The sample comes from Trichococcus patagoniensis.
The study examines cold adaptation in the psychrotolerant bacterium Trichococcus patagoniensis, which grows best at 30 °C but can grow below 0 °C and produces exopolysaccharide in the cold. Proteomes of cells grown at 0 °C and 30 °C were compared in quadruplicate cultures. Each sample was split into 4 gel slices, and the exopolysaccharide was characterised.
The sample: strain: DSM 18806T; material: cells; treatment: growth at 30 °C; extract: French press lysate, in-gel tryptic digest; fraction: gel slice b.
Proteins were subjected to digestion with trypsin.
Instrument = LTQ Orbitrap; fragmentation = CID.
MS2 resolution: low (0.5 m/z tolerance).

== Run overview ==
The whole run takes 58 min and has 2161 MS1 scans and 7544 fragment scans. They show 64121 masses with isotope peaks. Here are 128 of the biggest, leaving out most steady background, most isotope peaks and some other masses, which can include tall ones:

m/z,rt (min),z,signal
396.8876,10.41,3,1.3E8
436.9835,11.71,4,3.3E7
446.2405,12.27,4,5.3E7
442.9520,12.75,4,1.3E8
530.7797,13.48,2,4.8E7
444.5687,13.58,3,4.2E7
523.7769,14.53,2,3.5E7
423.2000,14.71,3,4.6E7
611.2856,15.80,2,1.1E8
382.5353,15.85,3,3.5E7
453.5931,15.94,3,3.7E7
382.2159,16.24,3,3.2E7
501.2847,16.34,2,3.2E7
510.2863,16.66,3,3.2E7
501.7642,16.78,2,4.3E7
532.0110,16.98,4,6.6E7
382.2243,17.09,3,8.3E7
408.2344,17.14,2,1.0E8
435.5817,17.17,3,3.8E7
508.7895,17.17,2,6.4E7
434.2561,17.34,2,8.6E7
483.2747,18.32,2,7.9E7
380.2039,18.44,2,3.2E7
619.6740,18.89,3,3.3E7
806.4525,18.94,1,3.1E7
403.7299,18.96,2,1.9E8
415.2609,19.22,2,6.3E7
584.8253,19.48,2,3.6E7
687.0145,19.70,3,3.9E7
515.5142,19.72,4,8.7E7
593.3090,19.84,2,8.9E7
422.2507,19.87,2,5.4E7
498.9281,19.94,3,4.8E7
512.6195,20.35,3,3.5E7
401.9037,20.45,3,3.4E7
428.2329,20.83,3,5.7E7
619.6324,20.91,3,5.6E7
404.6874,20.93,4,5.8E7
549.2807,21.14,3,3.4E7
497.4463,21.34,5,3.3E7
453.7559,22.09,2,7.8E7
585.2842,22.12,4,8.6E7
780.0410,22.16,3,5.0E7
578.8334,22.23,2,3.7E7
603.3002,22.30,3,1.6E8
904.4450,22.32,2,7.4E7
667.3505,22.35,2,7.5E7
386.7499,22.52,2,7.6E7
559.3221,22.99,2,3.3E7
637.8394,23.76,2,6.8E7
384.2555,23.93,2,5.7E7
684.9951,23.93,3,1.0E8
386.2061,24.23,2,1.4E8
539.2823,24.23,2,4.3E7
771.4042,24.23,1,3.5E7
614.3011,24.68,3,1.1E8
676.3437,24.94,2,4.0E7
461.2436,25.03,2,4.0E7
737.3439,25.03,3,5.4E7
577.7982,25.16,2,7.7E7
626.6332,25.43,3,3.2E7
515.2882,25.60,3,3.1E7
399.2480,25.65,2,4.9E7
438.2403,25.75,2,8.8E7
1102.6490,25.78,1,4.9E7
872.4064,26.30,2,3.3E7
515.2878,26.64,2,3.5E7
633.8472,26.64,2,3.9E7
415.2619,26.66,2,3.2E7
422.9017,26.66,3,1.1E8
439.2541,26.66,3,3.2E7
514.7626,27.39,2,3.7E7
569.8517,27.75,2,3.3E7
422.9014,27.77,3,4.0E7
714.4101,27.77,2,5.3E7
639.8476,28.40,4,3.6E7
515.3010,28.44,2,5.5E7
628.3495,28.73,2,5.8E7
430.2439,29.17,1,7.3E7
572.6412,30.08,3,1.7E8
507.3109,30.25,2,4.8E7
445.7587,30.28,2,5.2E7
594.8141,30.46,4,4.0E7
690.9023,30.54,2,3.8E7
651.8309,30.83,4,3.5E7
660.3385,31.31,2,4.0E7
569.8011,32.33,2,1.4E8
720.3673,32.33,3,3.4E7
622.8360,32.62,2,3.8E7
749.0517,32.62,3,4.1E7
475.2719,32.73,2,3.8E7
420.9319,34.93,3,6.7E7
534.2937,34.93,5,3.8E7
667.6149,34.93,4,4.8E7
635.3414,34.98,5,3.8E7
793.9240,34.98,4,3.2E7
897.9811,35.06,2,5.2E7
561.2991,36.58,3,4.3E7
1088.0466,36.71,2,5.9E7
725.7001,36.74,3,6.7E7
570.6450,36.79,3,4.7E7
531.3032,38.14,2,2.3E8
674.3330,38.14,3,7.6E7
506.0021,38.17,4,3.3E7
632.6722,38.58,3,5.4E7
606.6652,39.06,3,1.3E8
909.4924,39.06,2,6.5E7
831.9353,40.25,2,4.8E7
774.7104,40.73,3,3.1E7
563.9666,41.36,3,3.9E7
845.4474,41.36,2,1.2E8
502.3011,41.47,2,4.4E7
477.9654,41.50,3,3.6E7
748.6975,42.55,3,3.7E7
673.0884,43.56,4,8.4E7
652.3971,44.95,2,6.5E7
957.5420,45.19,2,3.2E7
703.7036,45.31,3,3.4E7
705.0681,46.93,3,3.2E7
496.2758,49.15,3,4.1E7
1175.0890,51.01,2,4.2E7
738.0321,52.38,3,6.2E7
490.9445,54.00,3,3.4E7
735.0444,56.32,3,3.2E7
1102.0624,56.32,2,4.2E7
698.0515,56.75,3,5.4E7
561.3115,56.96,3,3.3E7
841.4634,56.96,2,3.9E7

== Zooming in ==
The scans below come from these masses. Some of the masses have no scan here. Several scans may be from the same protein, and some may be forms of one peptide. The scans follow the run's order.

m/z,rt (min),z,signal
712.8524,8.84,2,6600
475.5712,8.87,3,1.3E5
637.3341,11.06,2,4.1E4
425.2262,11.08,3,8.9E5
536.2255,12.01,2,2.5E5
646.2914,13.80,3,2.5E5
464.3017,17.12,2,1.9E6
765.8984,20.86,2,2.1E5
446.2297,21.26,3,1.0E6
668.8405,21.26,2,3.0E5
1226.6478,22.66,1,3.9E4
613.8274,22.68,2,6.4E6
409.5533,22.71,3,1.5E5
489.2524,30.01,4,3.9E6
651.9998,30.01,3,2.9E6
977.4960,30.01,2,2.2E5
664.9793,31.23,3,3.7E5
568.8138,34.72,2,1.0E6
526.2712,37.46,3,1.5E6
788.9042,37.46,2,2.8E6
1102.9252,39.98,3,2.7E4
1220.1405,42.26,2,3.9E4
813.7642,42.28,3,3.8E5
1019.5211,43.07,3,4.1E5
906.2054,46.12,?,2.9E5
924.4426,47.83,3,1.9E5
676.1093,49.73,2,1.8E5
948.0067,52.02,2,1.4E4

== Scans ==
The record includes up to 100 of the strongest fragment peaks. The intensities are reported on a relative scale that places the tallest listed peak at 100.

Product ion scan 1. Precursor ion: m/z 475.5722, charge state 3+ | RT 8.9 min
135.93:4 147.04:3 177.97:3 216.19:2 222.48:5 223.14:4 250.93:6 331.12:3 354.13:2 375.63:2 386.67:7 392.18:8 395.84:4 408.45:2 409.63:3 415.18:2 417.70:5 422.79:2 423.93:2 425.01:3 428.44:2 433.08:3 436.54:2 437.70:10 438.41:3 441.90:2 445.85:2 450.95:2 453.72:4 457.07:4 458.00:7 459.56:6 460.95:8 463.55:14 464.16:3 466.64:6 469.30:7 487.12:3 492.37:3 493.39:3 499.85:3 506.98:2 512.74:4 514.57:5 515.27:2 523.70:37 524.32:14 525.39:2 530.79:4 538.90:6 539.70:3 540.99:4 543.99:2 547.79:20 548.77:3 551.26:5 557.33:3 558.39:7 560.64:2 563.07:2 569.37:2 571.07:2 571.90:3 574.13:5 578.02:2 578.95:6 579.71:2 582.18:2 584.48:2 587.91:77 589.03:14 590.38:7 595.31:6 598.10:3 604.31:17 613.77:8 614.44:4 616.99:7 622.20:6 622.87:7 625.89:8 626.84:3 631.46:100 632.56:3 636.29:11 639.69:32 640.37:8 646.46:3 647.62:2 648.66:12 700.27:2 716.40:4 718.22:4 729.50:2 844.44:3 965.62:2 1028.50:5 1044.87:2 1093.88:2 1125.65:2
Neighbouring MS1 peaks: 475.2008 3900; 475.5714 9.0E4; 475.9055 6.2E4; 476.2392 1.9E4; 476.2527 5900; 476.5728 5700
Assignments:
y1 +K: 147.04
y7++: 437.70
y9++ +GD: 523.70
y10++ +K: 587.91
y10+++: 392.18
y11++ +S: 631.46
b5: 551.26
b9++: 547.79
b10++ +L: 604.31
b11++ +A: 639.69
a2: 223.14
Best match: YSKGDREEELAK
Posterior probability: 99%
From: Putative Zn finger protein (C8U37_10674, A0A2T5IM91)

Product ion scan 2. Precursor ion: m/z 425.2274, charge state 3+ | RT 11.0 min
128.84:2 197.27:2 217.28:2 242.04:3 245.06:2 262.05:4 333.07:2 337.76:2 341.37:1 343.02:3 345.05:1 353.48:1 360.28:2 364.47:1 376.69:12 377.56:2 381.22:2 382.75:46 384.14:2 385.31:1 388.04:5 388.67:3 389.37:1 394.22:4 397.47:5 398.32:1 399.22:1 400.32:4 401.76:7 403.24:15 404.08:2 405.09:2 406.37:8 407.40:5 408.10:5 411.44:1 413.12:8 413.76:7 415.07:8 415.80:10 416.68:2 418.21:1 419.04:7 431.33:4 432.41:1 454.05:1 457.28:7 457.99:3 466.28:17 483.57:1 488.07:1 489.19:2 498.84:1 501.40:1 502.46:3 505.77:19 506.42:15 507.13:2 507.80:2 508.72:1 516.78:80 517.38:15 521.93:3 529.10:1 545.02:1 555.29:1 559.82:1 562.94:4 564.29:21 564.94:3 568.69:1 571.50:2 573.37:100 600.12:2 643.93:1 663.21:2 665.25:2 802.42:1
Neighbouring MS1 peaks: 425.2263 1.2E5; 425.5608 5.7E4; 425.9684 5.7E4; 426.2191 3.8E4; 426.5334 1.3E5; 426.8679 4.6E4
Assignments:
y4: 431.33
y5 +A: 502.46
y6 +Y: 665.25
y7++ +H: 401.76
y8++ +E: 466.28
y9++ +T: 516.78
y10++ +L: 573.37
y10+++: 382.75
y11+++ +A: 406.37
b3 +GAL: 242.04
y10-H2O++: 564.29
y10-H2O+++: 376.69
b8-H2O++ or y4-H2O: 413.12
y4 isotope: 432.41
Best match: GALTEHYAAGKR
Posterior probability: 99%
From: 23S rRNA (Cytosine1962-C5)-methyltransferase (C8U37_106115, A0A2T5IMC5)

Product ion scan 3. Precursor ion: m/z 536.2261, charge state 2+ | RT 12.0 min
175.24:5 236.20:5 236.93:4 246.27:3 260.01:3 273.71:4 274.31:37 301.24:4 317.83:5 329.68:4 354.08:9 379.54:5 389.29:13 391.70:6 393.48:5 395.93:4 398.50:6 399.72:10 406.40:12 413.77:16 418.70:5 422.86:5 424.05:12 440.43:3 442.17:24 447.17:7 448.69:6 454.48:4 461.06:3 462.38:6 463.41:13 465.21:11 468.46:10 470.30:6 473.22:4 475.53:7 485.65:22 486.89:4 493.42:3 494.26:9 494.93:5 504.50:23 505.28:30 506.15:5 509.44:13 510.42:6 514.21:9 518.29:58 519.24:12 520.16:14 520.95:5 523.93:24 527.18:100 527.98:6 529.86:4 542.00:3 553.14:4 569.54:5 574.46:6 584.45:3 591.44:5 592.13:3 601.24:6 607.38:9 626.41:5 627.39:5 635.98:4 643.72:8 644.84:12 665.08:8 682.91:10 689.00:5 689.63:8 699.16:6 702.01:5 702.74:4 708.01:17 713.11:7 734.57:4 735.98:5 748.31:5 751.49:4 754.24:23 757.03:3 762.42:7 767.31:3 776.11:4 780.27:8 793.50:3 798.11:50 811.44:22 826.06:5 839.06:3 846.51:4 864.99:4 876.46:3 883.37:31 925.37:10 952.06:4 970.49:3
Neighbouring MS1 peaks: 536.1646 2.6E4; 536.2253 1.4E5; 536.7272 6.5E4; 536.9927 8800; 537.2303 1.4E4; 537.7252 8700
Assignments:
y1 +R: 175.24
y2 +V: 274.31
y3 +D: 389.29
y4 +M: 520.16
y5 +S: 607.38
y6 +M[+15.9949]: 754.24
y7 +E: 883.37
y7++: 442.17
y8 +S: 970.49
y8++: 485.65
b4: 465.21
b7 +SMD: 798.11
b4-H2O: 447.17
b7-H2O: 780.27
precursor-H2O++: 527.18
Best match: TSEM[+15.9949]SMDVR
Posterior probability: 99%
From: 6-phospho-beta-glucosidase (C8U37_11659, A0A2T5IFU4)

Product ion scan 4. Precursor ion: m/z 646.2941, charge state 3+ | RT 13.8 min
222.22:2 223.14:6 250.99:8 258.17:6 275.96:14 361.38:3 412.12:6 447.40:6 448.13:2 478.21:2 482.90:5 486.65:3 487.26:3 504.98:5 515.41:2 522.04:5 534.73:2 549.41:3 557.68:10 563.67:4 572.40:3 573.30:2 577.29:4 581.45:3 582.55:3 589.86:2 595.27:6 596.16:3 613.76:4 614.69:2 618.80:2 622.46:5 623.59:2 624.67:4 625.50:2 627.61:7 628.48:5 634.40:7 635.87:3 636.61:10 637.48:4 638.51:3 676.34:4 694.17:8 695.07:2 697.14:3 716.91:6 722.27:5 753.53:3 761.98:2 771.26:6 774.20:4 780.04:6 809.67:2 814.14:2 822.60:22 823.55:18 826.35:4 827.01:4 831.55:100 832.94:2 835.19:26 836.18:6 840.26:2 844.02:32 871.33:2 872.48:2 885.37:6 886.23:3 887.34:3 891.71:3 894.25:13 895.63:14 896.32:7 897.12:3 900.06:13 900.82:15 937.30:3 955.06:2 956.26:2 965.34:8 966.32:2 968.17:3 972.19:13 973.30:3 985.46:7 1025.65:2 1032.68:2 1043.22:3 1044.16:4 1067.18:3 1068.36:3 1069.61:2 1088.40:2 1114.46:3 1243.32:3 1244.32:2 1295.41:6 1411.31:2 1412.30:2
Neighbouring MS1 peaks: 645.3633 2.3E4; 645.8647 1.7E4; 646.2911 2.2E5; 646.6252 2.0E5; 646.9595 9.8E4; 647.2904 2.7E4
Assignments:
y2 +EK: 275.96
y4 +ND: 504.98
y8: 972.19
y8++: 486.65
y9 +A: 1043.22
y9++: 522.04
y10 +A: 1114.46
y10++: 557.68
y11 +E: 1243.32
y13++ +TV: 722.27
y15++ +QD: 844.02
y16++ +I: 900.82
b2 +HI: 250.99
b5 +QDT: 595.27
b6 +V: 694.17
b8 +EA: 894.25
b9 +A: 965.34
b12 +SNE: 1295.41
b15++ +HND: 831.55
b16++ +E: 895.63
b15-H2O++ or b15-NH3++: 822.60
y15-NH3++ or y15-H2O++: 835.19
b6 isotope: 695.07
b9 isotope: 966.32
y8 isotope: 973.30
y11 isotope: 1244.32
Best match: HIQDTVEAASNEHNDEK
Posterior probability: 99%
From: NADH:ubiquinone reductase (non-electrogenic) (C8U37_11119, A0A2T5IJB6)

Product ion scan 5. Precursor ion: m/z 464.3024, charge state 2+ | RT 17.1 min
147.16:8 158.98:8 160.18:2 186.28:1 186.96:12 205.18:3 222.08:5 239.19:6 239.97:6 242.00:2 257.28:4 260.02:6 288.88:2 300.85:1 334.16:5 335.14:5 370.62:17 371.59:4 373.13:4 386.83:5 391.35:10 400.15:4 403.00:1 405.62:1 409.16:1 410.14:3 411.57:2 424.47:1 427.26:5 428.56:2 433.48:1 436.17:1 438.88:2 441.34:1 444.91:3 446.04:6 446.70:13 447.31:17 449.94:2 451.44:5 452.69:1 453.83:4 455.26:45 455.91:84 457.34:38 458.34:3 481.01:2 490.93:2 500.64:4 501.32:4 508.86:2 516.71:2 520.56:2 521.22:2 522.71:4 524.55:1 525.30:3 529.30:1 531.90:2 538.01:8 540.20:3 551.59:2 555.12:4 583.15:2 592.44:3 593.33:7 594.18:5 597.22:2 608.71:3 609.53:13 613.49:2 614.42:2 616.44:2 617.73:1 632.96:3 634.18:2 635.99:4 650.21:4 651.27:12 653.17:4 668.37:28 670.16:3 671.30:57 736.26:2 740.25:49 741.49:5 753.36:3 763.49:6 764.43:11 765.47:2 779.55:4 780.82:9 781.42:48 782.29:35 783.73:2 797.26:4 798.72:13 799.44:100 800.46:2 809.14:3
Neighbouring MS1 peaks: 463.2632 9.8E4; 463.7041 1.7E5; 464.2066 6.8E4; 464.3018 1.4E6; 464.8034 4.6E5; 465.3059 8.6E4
Assignments:
y1 +K: 147.16
y3 +II: 373.13
y4 +Q: 501.32
y6 +GI: 671.30
y7 +Q: 799.44
b4: 427.26
b6 +QI: 668.37
b7 +I: 781.42
b7++: 391.35
b2-H2O: 239.19
b4-NH3: 410.14
b6-NH3: 651.27
b7-H2O: 763.49
b7-NH3: 764.43
precursor-H2O++: 455.26
b7-NH3 isotope: 765.47
y7 isotope: 800.46
Best match: KQGIQIIK
Posterior probability: 99%
From: NADH:ubiquinone reductase (non-electrogenic) (C8U37_11119, A0A2T5IJB6)

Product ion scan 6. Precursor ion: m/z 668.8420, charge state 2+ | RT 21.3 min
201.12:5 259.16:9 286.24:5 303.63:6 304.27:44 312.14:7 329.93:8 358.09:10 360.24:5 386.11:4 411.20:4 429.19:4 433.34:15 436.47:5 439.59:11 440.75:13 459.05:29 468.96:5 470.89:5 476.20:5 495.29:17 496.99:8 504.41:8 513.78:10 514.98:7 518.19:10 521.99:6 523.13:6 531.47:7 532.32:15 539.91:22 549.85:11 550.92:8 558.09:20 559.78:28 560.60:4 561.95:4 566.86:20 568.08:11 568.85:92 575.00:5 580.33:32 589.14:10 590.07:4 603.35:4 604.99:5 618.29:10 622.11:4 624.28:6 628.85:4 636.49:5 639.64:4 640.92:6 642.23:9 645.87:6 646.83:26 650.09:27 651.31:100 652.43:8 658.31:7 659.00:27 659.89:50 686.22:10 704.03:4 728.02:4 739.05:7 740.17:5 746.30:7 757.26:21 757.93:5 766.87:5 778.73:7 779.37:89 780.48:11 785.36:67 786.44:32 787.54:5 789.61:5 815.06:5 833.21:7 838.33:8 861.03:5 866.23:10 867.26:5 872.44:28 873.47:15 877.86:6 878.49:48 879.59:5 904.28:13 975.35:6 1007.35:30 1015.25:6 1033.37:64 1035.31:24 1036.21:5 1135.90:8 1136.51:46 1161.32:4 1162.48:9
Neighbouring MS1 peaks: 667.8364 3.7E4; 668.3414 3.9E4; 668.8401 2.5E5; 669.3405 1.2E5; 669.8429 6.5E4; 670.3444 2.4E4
Assignments:
y2 +ER: 304.27
y3 +E: 433.34
y4 +F: 580.33
y5 +A: 651.31
y6 +K: 779.37
y7 +V: 878.49
y8 +E: 1007.35
y8++: 504.41
y9 +E: 1136.51
y9++: 568.85
y10++ +V: 618.29
b2 +TV: 201.12
b3 +E: 329.93
b4 +E: 459.05
b5 +V: 558.09
b6 +K: 686.22
b7 +A: 757.26
b8 +F: 904.28
b9 +E: 1033.37
b10 +E: 1162.48
b3-H2O: 312.14
precursor-H2O++: 659.89
y5 isotope: 652.43
y6 isotope: 780.48
y7 isotope: 879.59
Best match: TVEEVKAFEER
Posterior probability: 99%
From: Alanine racemase (C8U37_11747, A0A2T5IF35)

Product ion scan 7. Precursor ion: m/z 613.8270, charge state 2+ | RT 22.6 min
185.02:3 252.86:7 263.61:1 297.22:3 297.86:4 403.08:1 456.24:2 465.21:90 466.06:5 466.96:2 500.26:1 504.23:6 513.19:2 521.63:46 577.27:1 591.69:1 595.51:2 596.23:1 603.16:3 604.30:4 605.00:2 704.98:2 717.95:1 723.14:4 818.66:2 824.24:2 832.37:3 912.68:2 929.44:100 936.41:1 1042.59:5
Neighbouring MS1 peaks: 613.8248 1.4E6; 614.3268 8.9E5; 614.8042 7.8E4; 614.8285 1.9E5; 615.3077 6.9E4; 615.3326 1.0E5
Assignments:
y4: 403.08
y5 +T: 504.23
y6 +V: 603.16
y8 +ND: 832.37
y9 +P: 929.44
y9++: 465.21
y10 +I: 1042.59
y10++: 521.63
b2 +IA: 185.02
b3 +I: 297.86
b7: 723.14
y9-H2O++: 456.24
Best match: IAIPNDVTNGGR
Posterior probability: 99%
From: Lipoprotein (C8U37_11719, A0A2T5IF23)

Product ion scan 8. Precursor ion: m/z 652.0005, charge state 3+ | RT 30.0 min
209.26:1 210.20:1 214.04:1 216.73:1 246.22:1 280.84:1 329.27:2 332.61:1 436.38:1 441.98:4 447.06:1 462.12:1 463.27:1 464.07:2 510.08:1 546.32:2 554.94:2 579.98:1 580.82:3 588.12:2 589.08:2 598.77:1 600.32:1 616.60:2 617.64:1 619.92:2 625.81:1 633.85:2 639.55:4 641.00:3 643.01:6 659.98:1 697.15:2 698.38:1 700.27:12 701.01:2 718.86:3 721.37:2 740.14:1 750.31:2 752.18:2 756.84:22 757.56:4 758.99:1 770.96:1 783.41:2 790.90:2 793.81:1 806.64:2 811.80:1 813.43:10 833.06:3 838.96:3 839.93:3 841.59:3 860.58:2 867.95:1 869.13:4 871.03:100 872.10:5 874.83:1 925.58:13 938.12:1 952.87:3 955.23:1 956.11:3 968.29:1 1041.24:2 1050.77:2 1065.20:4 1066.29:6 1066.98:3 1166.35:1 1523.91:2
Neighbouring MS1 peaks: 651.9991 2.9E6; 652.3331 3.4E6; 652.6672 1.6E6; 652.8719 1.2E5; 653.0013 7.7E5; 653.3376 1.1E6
Assignments:
y13++: 756.84
y14++ +I: 813.43
y15++ +D: 871.03
b15++: 869.13
y11-H2O++: 641.00
y12++ or y6-NH3: 700.27
Best match: NVDIITDEVTHVDREAK
Posterior probability: 90%
From: NADH:ubiquinone reductase (non-electrogenic) (C8U37_11119, A0A2T5IJB6)

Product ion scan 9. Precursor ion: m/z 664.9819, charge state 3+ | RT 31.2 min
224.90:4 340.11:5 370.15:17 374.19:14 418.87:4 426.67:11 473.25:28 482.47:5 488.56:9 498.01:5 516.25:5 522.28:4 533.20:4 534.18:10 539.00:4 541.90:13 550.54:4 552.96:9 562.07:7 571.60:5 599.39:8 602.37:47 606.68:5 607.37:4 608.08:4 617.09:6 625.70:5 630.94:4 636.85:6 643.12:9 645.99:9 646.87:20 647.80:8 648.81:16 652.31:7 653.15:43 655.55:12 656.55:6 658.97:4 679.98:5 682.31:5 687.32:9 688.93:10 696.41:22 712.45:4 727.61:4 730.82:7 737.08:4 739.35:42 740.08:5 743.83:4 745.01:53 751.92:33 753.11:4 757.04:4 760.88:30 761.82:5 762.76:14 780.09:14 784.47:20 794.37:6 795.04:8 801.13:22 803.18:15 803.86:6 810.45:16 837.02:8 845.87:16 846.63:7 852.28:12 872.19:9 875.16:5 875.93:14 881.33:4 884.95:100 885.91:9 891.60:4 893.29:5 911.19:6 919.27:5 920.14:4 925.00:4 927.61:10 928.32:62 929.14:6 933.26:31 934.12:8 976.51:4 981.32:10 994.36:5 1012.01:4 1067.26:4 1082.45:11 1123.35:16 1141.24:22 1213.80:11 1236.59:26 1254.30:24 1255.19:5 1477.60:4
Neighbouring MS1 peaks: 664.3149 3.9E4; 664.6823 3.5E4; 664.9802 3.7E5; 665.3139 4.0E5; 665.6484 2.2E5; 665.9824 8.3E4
Assignments:
y4: 374.19
y5 +V: 473.25
y6 +E: 602.37
y8 +LH: 852.28
y8++: 426.67
y9 +E: 981.32
y10 +T: 1082.45
y10++: 541.90
y11++ +M: 607.37
y12++ +Y: 688.93
y13 +T: 1477.60
y14++ +Q: 803.18
y15++ +Y: 884.95
y16++ +S: 928.32
b2 +HS: 224.90
b4 +YQ: 516.25
b5 +T: 617.09
b6 +Y: 780.09
b7 +M: 911.19
b9 +TE: 1141.24
b10 +L: 1254.30
b11++ +H: 696.41
b12++ +E: 760.88
b13++ +V: 810.45
b14++ +A: 845.87
b15++ +A: 881.33
y15-H2O++: 875.93
b7-H2O: 893.29
b9-H2O: 1123.35
b11-H2O++: 687.32
b12-H2O++: 751.92
b15-H2O++: 872.19
y7++ or b3-H2O: 370.15
y7 or y13++: 739.35
b10 isotope: 1255.19
Best match: HSYQTYMTELHEVAAGR
Posterior probability: 99%
From: NADH:ubiquinone reductase (non-electrogenic) (C8U37_11119, A0A2T5IJB6)

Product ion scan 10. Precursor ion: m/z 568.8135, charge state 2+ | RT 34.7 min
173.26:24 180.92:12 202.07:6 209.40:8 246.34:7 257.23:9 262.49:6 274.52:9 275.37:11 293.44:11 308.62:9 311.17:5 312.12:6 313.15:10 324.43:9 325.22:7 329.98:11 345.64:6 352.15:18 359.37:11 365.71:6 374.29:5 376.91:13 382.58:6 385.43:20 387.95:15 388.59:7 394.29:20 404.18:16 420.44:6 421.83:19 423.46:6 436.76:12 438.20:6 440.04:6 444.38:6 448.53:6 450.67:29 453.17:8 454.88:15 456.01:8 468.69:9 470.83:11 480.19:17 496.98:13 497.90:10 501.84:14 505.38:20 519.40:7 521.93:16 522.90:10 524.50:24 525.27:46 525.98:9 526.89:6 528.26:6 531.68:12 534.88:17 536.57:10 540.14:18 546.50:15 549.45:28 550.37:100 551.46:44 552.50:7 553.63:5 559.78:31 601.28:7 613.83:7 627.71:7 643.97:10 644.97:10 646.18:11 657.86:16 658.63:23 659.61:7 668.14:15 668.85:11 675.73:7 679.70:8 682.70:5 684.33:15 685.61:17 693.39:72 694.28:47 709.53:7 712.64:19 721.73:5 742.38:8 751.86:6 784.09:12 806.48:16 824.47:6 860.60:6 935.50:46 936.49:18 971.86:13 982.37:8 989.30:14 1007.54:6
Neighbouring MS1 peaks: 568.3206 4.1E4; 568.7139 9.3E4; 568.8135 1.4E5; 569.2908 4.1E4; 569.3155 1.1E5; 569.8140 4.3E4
Assignments: no ion series assigned
Best match: no confident match

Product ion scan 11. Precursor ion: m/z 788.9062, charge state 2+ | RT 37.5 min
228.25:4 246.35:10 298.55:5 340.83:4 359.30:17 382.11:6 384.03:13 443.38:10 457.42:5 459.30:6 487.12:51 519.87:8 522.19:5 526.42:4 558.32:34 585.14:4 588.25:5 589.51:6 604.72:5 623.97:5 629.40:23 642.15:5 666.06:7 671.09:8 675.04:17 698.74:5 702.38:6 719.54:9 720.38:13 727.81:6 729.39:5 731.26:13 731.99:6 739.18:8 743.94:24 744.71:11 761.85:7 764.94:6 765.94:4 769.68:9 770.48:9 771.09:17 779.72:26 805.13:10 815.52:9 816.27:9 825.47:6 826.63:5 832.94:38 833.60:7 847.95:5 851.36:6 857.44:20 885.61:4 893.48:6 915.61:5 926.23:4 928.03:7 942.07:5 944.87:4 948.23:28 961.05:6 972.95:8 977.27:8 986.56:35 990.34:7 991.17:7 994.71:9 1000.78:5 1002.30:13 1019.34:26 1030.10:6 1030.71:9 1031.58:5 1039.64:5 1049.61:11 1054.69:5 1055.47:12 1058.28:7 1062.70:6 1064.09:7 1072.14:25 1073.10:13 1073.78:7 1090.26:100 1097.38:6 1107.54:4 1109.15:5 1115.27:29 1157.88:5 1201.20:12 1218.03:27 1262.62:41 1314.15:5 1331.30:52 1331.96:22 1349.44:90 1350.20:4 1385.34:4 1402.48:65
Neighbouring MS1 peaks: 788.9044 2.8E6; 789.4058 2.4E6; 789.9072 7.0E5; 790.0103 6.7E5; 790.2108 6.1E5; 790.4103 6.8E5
Assignments:
y3 +IAR: 359.30
y4 +Q: 487.12
y6 +AA: 629.40
y8 +LD: 857.44
y9 +E: 986.56
y10 +E: 1115.27
y11 +F: 1262.62
y12 +S: 1349.44
b6: 720.38
b8 +LD: 948.23
b9 +A: 1019.34
b10 +A: 1090.26
b12 +QI: 1331.30
b13 +A: 1402.48
y10-H2O: 1097.38
b7-NH3: 816.27
b9-NH3: 1002.30
y5 or y10++: 558.32
precursor-H2O++: 779.72
Best match: NISFEELDAAQIAR
Posterior probability: 99%
From: Lipoprotein (C8U37_11719, A0A2T5IF23)

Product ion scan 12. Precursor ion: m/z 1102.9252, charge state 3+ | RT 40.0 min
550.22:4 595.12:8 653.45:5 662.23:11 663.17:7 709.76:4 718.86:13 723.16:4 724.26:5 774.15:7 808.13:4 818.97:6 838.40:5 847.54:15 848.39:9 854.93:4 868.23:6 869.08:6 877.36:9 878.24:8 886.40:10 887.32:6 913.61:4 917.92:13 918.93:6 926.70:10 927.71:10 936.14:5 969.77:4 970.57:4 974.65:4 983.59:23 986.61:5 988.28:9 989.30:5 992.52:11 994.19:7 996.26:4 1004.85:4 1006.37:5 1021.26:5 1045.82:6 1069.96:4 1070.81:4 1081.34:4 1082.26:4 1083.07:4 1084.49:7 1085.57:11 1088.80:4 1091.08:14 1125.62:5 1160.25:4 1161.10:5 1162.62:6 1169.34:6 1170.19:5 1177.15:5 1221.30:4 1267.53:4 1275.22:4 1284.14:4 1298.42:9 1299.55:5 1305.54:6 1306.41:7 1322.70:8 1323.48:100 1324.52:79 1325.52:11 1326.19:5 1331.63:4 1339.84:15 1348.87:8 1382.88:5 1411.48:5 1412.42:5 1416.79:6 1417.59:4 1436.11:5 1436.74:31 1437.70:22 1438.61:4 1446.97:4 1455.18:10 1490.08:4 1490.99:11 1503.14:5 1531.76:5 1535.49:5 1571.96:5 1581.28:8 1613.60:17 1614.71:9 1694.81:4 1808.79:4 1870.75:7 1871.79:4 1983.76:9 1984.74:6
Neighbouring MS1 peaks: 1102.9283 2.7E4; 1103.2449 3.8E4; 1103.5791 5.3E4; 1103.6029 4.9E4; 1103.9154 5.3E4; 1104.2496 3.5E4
Assignments:
y7: 774.15
y9 +TL: 988.28
y10 +H: 1125.62
y12 +PT: 1323.48
y12++: 662.23
y13 +I: 1436.74
y13++: 718.86
y16++ +GTV: 847.54
y17 +D: 1808.79
y19++ +LS: 1004.85
y22++ +SVE: 1162.62
y24++ +KD: 1284.14
y27++ +NVQ: 1455.18
y28++ +A: 1490.08
b9: 868.23
b12 +DSV: 1169.34
b13 +E: 1298.42
b14 +L: 1411.48
b16 +SD: 1613.60
b18++ +GT: 886.40
b19 +V: 1870.75
b20 +I: 1983.76
b20++: 992.52
y12-H2O: 1305.54
b7-NH3: 595.12
b8-NH3: 723.16
b18-H2O++: 877.36
b19-H2O++ or y26-NH3+++: 926.70
b20-H2O++ or b10: 983.59
y9 isotope: 989.30
b12 isotope: 1170.19
b13 isotope: 1299.55
y12 isotope: 1324.52
b14 isotope: 1412.42
y13 isotope: 1437.70
b16 isotope: 1614.71
b19 isotope: 1871.79
b20 isotope: 1984.74
Best match: GNGVANVQKDSVELSDGTVIPTHTLIWTAGVK
Posterior probability: 99%
From: NADH:ubiquinone reductase (non-electrogenic) (C8U37_11119, A0A2T5IJB6)

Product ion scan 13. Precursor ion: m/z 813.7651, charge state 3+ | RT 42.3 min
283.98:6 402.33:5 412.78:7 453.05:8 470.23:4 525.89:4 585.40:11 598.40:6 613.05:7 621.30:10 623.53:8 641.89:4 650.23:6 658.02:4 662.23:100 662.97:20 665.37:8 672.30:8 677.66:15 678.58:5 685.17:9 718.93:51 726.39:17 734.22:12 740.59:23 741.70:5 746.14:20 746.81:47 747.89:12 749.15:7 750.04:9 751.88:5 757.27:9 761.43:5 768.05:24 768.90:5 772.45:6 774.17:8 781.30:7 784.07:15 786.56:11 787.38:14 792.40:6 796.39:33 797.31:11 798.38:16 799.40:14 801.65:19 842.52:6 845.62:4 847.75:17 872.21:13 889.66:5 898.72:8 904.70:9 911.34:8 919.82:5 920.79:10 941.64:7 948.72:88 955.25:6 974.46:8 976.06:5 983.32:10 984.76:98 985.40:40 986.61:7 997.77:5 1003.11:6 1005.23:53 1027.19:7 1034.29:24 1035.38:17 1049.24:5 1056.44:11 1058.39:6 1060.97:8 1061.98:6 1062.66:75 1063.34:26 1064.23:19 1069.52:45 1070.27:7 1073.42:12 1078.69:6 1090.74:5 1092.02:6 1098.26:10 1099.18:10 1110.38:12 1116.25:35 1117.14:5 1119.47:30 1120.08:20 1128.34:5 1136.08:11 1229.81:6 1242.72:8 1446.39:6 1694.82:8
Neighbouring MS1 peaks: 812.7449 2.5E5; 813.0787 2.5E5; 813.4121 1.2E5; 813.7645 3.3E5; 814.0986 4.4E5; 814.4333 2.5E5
Relative to scan 12, the neutral mass is about 867.48 Da lighter. Recurring here: scan 12's y7, y12++, y13++, y16++ and y19++. Shifted by that mass: scan 12's b16 to 746.14 (b7 here), b20 to 1116.25 (b11 here).
Assignments:
y7: 774.17
y12++: 662.23
y13++ +I: 718.93
y16++ +GTV: 847.75
y17++ +D: 904.70
y18++ +S: 948.72
y19++ +L: 1005.23
y20++ +E: 1069.52
y21++ +V: 1119.47
y21+++: 746.81
b7: 746.14
b11: 1116.25
b14++ +PTH: 726.39
b18++: 983.32
y7-NH3: 757.27
b3-H2O: 283.98
b10-H2O: 985.40
b11 isotope: 1117.14
Best match: DSVELSDGTVIPTHTLIWTAGVK
Posterior probability: 99%
From: NADH:ubiquinone reductase (non-electrogenic) (C8U37_11119, A0A2T5IJB6)

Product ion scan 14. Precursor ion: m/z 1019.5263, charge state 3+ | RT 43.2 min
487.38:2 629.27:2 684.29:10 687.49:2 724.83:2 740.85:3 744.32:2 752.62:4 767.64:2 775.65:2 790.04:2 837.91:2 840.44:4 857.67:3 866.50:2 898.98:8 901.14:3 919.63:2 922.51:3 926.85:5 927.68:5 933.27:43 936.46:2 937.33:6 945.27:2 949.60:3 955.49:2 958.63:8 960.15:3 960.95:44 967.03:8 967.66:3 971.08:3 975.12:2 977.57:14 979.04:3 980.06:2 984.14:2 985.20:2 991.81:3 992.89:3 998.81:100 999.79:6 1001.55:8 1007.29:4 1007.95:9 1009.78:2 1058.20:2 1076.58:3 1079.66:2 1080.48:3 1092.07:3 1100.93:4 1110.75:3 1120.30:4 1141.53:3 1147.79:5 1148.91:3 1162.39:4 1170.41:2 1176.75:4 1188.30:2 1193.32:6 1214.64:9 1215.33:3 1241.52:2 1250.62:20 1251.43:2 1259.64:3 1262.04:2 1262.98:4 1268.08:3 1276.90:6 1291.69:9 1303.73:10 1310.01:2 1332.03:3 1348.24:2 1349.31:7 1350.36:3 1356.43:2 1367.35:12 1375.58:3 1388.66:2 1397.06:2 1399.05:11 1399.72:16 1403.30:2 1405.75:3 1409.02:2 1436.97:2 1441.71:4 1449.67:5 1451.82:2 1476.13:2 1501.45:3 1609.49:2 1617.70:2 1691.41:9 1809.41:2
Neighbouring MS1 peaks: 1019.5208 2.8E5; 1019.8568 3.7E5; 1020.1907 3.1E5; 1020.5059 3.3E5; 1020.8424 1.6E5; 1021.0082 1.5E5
Assignments:
y4: 487.38
y6 +AA: 629.27
y17++: 958.63
y19++ +IE: 1079.66
y25++: 1399.72
y25+++: 933.27
b11: 1141.53
b14++ +NPK: 740.85
b22++: 1214.64
y8-NH3: 840.44
y26-H2O+++: 960.95
Best match: GTTPTVNDIIENPKNISFEELDAAQIAR
Posterior probability: 99%
From: Lipoprotein (C8U37_11719, A0A2T5IF23)

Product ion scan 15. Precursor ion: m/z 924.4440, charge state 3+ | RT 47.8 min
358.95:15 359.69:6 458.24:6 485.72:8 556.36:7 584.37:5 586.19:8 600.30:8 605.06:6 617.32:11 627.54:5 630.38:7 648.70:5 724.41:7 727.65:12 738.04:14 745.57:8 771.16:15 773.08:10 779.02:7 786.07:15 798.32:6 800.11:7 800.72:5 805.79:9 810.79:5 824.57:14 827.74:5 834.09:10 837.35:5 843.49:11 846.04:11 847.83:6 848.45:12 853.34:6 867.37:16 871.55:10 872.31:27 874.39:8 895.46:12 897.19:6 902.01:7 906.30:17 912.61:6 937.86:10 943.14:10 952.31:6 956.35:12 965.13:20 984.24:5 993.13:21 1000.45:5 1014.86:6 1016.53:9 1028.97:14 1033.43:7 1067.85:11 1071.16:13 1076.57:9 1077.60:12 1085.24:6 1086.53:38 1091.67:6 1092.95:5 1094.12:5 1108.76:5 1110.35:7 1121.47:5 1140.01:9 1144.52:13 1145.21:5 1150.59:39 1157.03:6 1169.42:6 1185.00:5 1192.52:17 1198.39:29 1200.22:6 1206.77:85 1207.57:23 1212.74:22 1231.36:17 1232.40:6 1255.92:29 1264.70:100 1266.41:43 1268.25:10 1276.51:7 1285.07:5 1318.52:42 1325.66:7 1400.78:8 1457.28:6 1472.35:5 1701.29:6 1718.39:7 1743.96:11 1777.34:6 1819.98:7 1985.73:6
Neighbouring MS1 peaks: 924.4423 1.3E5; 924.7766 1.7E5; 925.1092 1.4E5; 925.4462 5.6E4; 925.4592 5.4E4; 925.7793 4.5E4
Assignments:
y3 +DPK: 358.95
y5 +QI: 600.30
y6 +W: 786.07
y7 +G: 843.49
y10 +SDW: 1231.36
y11 +S: 1318.52
y12++ +E: 724.41
y22+++: 867.37
b8: 837.35
b13++: 727.65
b14++ +S: 771.16
b16++ +SD: 872.31
b17++ +W: 965.13
b18 +G: 1985.73
b18++: 993.13
b19++ +W: 1086.53
b20++ +Q: 1150.59
b21++ +I: 1206.77
b22++ +D: 1264.70
b19-H2O++: 1077.60
b15-NH3++ or b15-H2O++: 805.79
b17-NH3++ or b17-H2O++: 956.35
y9 or y20-H2O++: 1144.52
b21-NH3++ or b21-H2O++: 1198.39
b22-NH3++ or b22-H2O++: 1255.92
y10 isotope: 1232.40
Best match: GNFFSGVKNPYLESSDWGWQIDPK
Posterior probability: 99%
From: 6-phospho-beta-glucosidase (C8U37_11659, A0A2T5IFU4)

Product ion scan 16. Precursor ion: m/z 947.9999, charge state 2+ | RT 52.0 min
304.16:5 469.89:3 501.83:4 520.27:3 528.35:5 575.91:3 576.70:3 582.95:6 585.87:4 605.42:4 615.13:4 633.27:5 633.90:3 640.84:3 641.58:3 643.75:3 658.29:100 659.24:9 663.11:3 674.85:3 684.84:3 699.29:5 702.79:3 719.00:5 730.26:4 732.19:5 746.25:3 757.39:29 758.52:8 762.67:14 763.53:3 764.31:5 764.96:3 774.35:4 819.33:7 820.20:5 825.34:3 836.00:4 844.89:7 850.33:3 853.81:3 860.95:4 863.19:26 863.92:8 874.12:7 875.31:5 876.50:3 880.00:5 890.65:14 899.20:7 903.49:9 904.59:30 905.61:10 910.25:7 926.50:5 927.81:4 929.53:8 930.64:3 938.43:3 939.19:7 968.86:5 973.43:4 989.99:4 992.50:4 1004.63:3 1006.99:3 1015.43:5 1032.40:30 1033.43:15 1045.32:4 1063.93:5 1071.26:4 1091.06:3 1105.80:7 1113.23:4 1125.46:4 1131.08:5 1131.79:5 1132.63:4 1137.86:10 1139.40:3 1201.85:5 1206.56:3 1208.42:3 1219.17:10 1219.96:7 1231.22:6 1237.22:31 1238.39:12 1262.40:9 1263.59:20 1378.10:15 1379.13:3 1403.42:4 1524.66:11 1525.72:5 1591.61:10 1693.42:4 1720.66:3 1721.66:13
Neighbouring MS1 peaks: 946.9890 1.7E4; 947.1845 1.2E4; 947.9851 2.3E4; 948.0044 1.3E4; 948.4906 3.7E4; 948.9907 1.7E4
Assignments:
y2 +ER: 304.16
y5 +PKE: 658.29
y6 +V: 757.39
y7 +F: 904.59
y8 +Q: 1032.40
y10 +MV: 1262.40
y12 +FD: 1524.66
y12++: 762.67
b6: 633.27
b7 +M: 764.31
b11: 1237.22
b14 +PKE: 1591.61
b15 +E: 1720.66
y8-NH3: 1015.43
b6-H2O: 615.13
b7-H2O: 746.25
b9-H2O: 973.43
b8 or y14++: 863.19
y5 isotope: 659.24
y6 isotope: 758.52
y7 isotope: 905.61
y8 isotope: 1033.43
b11 isotope: 1238.39
y12 isotope: 1525.72
Best match: GLSIFDMVQFVPKEER
Posterior probability: 90%
From: 6-phospho-beta-glucosidase (C8U37_11659, A0A2T5IFU4)

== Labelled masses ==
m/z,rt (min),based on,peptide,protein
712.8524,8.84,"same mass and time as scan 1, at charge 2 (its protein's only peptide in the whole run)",YSKGDREEELAK,Putative Zn finger protein (A0A2T5IM91) (rests on one peptide)
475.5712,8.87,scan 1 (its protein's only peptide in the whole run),YSKGDREEELAK,Putative Zn finger protein (A0A2T5IM91) (rests on one peptide)
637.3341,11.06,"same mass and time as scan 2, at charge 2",GALTEHYAAGKR,23S rRNA (Cytosine1962-C5)-methyltransferase (A0A2T5IMC5)
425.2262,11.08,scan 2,GALTEHYAAGKR,23S rRNA (Cytosine1962-C5)-methyltransferase (A0A2T5IMC5)
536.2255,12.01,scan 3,TSEM[+15.9949]SMDVR,6-phospho-beta-glucosidase (A0A2T5IFU4)
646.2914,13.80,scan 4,HIQDTVEAASNEHNDEK,NADH:ubiquinone reductase (non-electrogenic) (A0A2T5IJB6)
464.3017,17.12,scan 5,KQGIQIIK,NADH:ubiquinone reductase (non-electrogenic) (A0A2T5IJB6)
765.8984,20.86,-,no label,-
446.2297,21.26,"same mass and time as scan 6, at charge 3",TVEEVKAFEER,Alanine racemase (A0A2T5IF35)
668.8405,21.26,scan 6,TVEEVKAFEER,Alanine racemase (A0A2T5IF35)
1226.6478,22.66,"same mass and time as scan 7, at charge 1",IAIPNDVTNGGR,Lipoprotein (A0A2T5IF23)
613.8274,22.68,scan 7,IAIPNDVTNGGR,Lipoprotein (A0A2T5IF23)
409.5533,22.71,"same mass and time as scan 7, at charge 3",IAIPNDVTNGGR,Lipoprotein (A0A2T5IF23)
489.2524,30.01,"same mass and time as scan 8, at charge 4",NVDIITDEVTHVDREAK,NADH:ubiquinone reductase (non-electrogenic) (A0A2T5IJB6)
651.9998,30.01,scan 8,NVDIITDEVTHVDREAK,NADH:ubiquinone reductase (non-electrogenic) (A0A2T5IJB6)
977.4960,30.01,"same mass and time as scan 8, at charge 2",NVDIITDEVTHVDREAK,NADH:ubiquinone reductase (non-electrogenic) (A0A2T5IJB6)
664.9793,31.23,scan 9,HSYQTYMTELHEVAAGR,NADH:ubiquinone reductase (non-electrogenic) (A0A2T5IJB6)
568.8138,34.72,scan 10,no label,-
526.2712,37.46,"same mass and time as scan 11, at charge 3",NISFEELDAAQIAR,Lipoprotein (A0A2T5IF23)
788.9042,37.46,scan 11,NISFEELDAAQIAR,Lipoprotein (A0A2T5IF23)
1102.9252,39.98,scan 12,GNGVANVQKDSVELSDGTVIPTHTLIWTAGVK,NADH:ubiquinone reductase (non-electrogenic) (A0A2T5IJB6)
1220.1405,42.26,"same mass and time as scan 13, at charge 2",DSVELSDGTVIPTHTLIWTAGVK,NADH:ubiquinone reductase (non-electrogenic) (A0A2T5IJB6)
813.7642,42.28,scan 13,DSVELSDGTVIPTHTLIWTAGVK,NADH:ubiquinone reductase (non-electrogenic) (A0A2T5IJB6)
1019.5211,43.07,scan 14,GTTPTVNDIIENPKNISFEELDAAQIAR,Lipoprotein (A0A2T5IF23)
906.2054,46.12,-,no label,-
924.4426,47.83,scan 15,GNFFSGVKNPYLESSDWGWQIDPK,6-phospho-beta-glucosidase (A0A2T5IFU4)
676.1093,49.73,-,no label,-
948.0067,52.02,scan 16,GLSIFDMVQFVPKEER,6-phospho-beta-glucosidase (A0A2T5IFU4)

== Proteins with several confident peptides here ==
- Scans 3, 15 and 16: 3 peptides of 6-phospho-beta-glucosidase (C8U37_11659, A0A2T5IFU4). These scans cover residues 28-52 and 336-359 of its 481 residues.
- Scans 4, 5, 8, 9, 12 and 13: 6 peptides of NADH:ubiquinone reductase (non-electrogenic) (C8U37_11119, A0A2T5IJB6). These scans cover residues 40-56, 75-91, 140-156 and 226-265 of its 622 residues.
- Scans 7, 11 and 14: 3 peptides of Lipoprotein (C8U37_11719, A0A2T5IF23). These scans cover residues 141-152 and 170-197 of its 284 residues.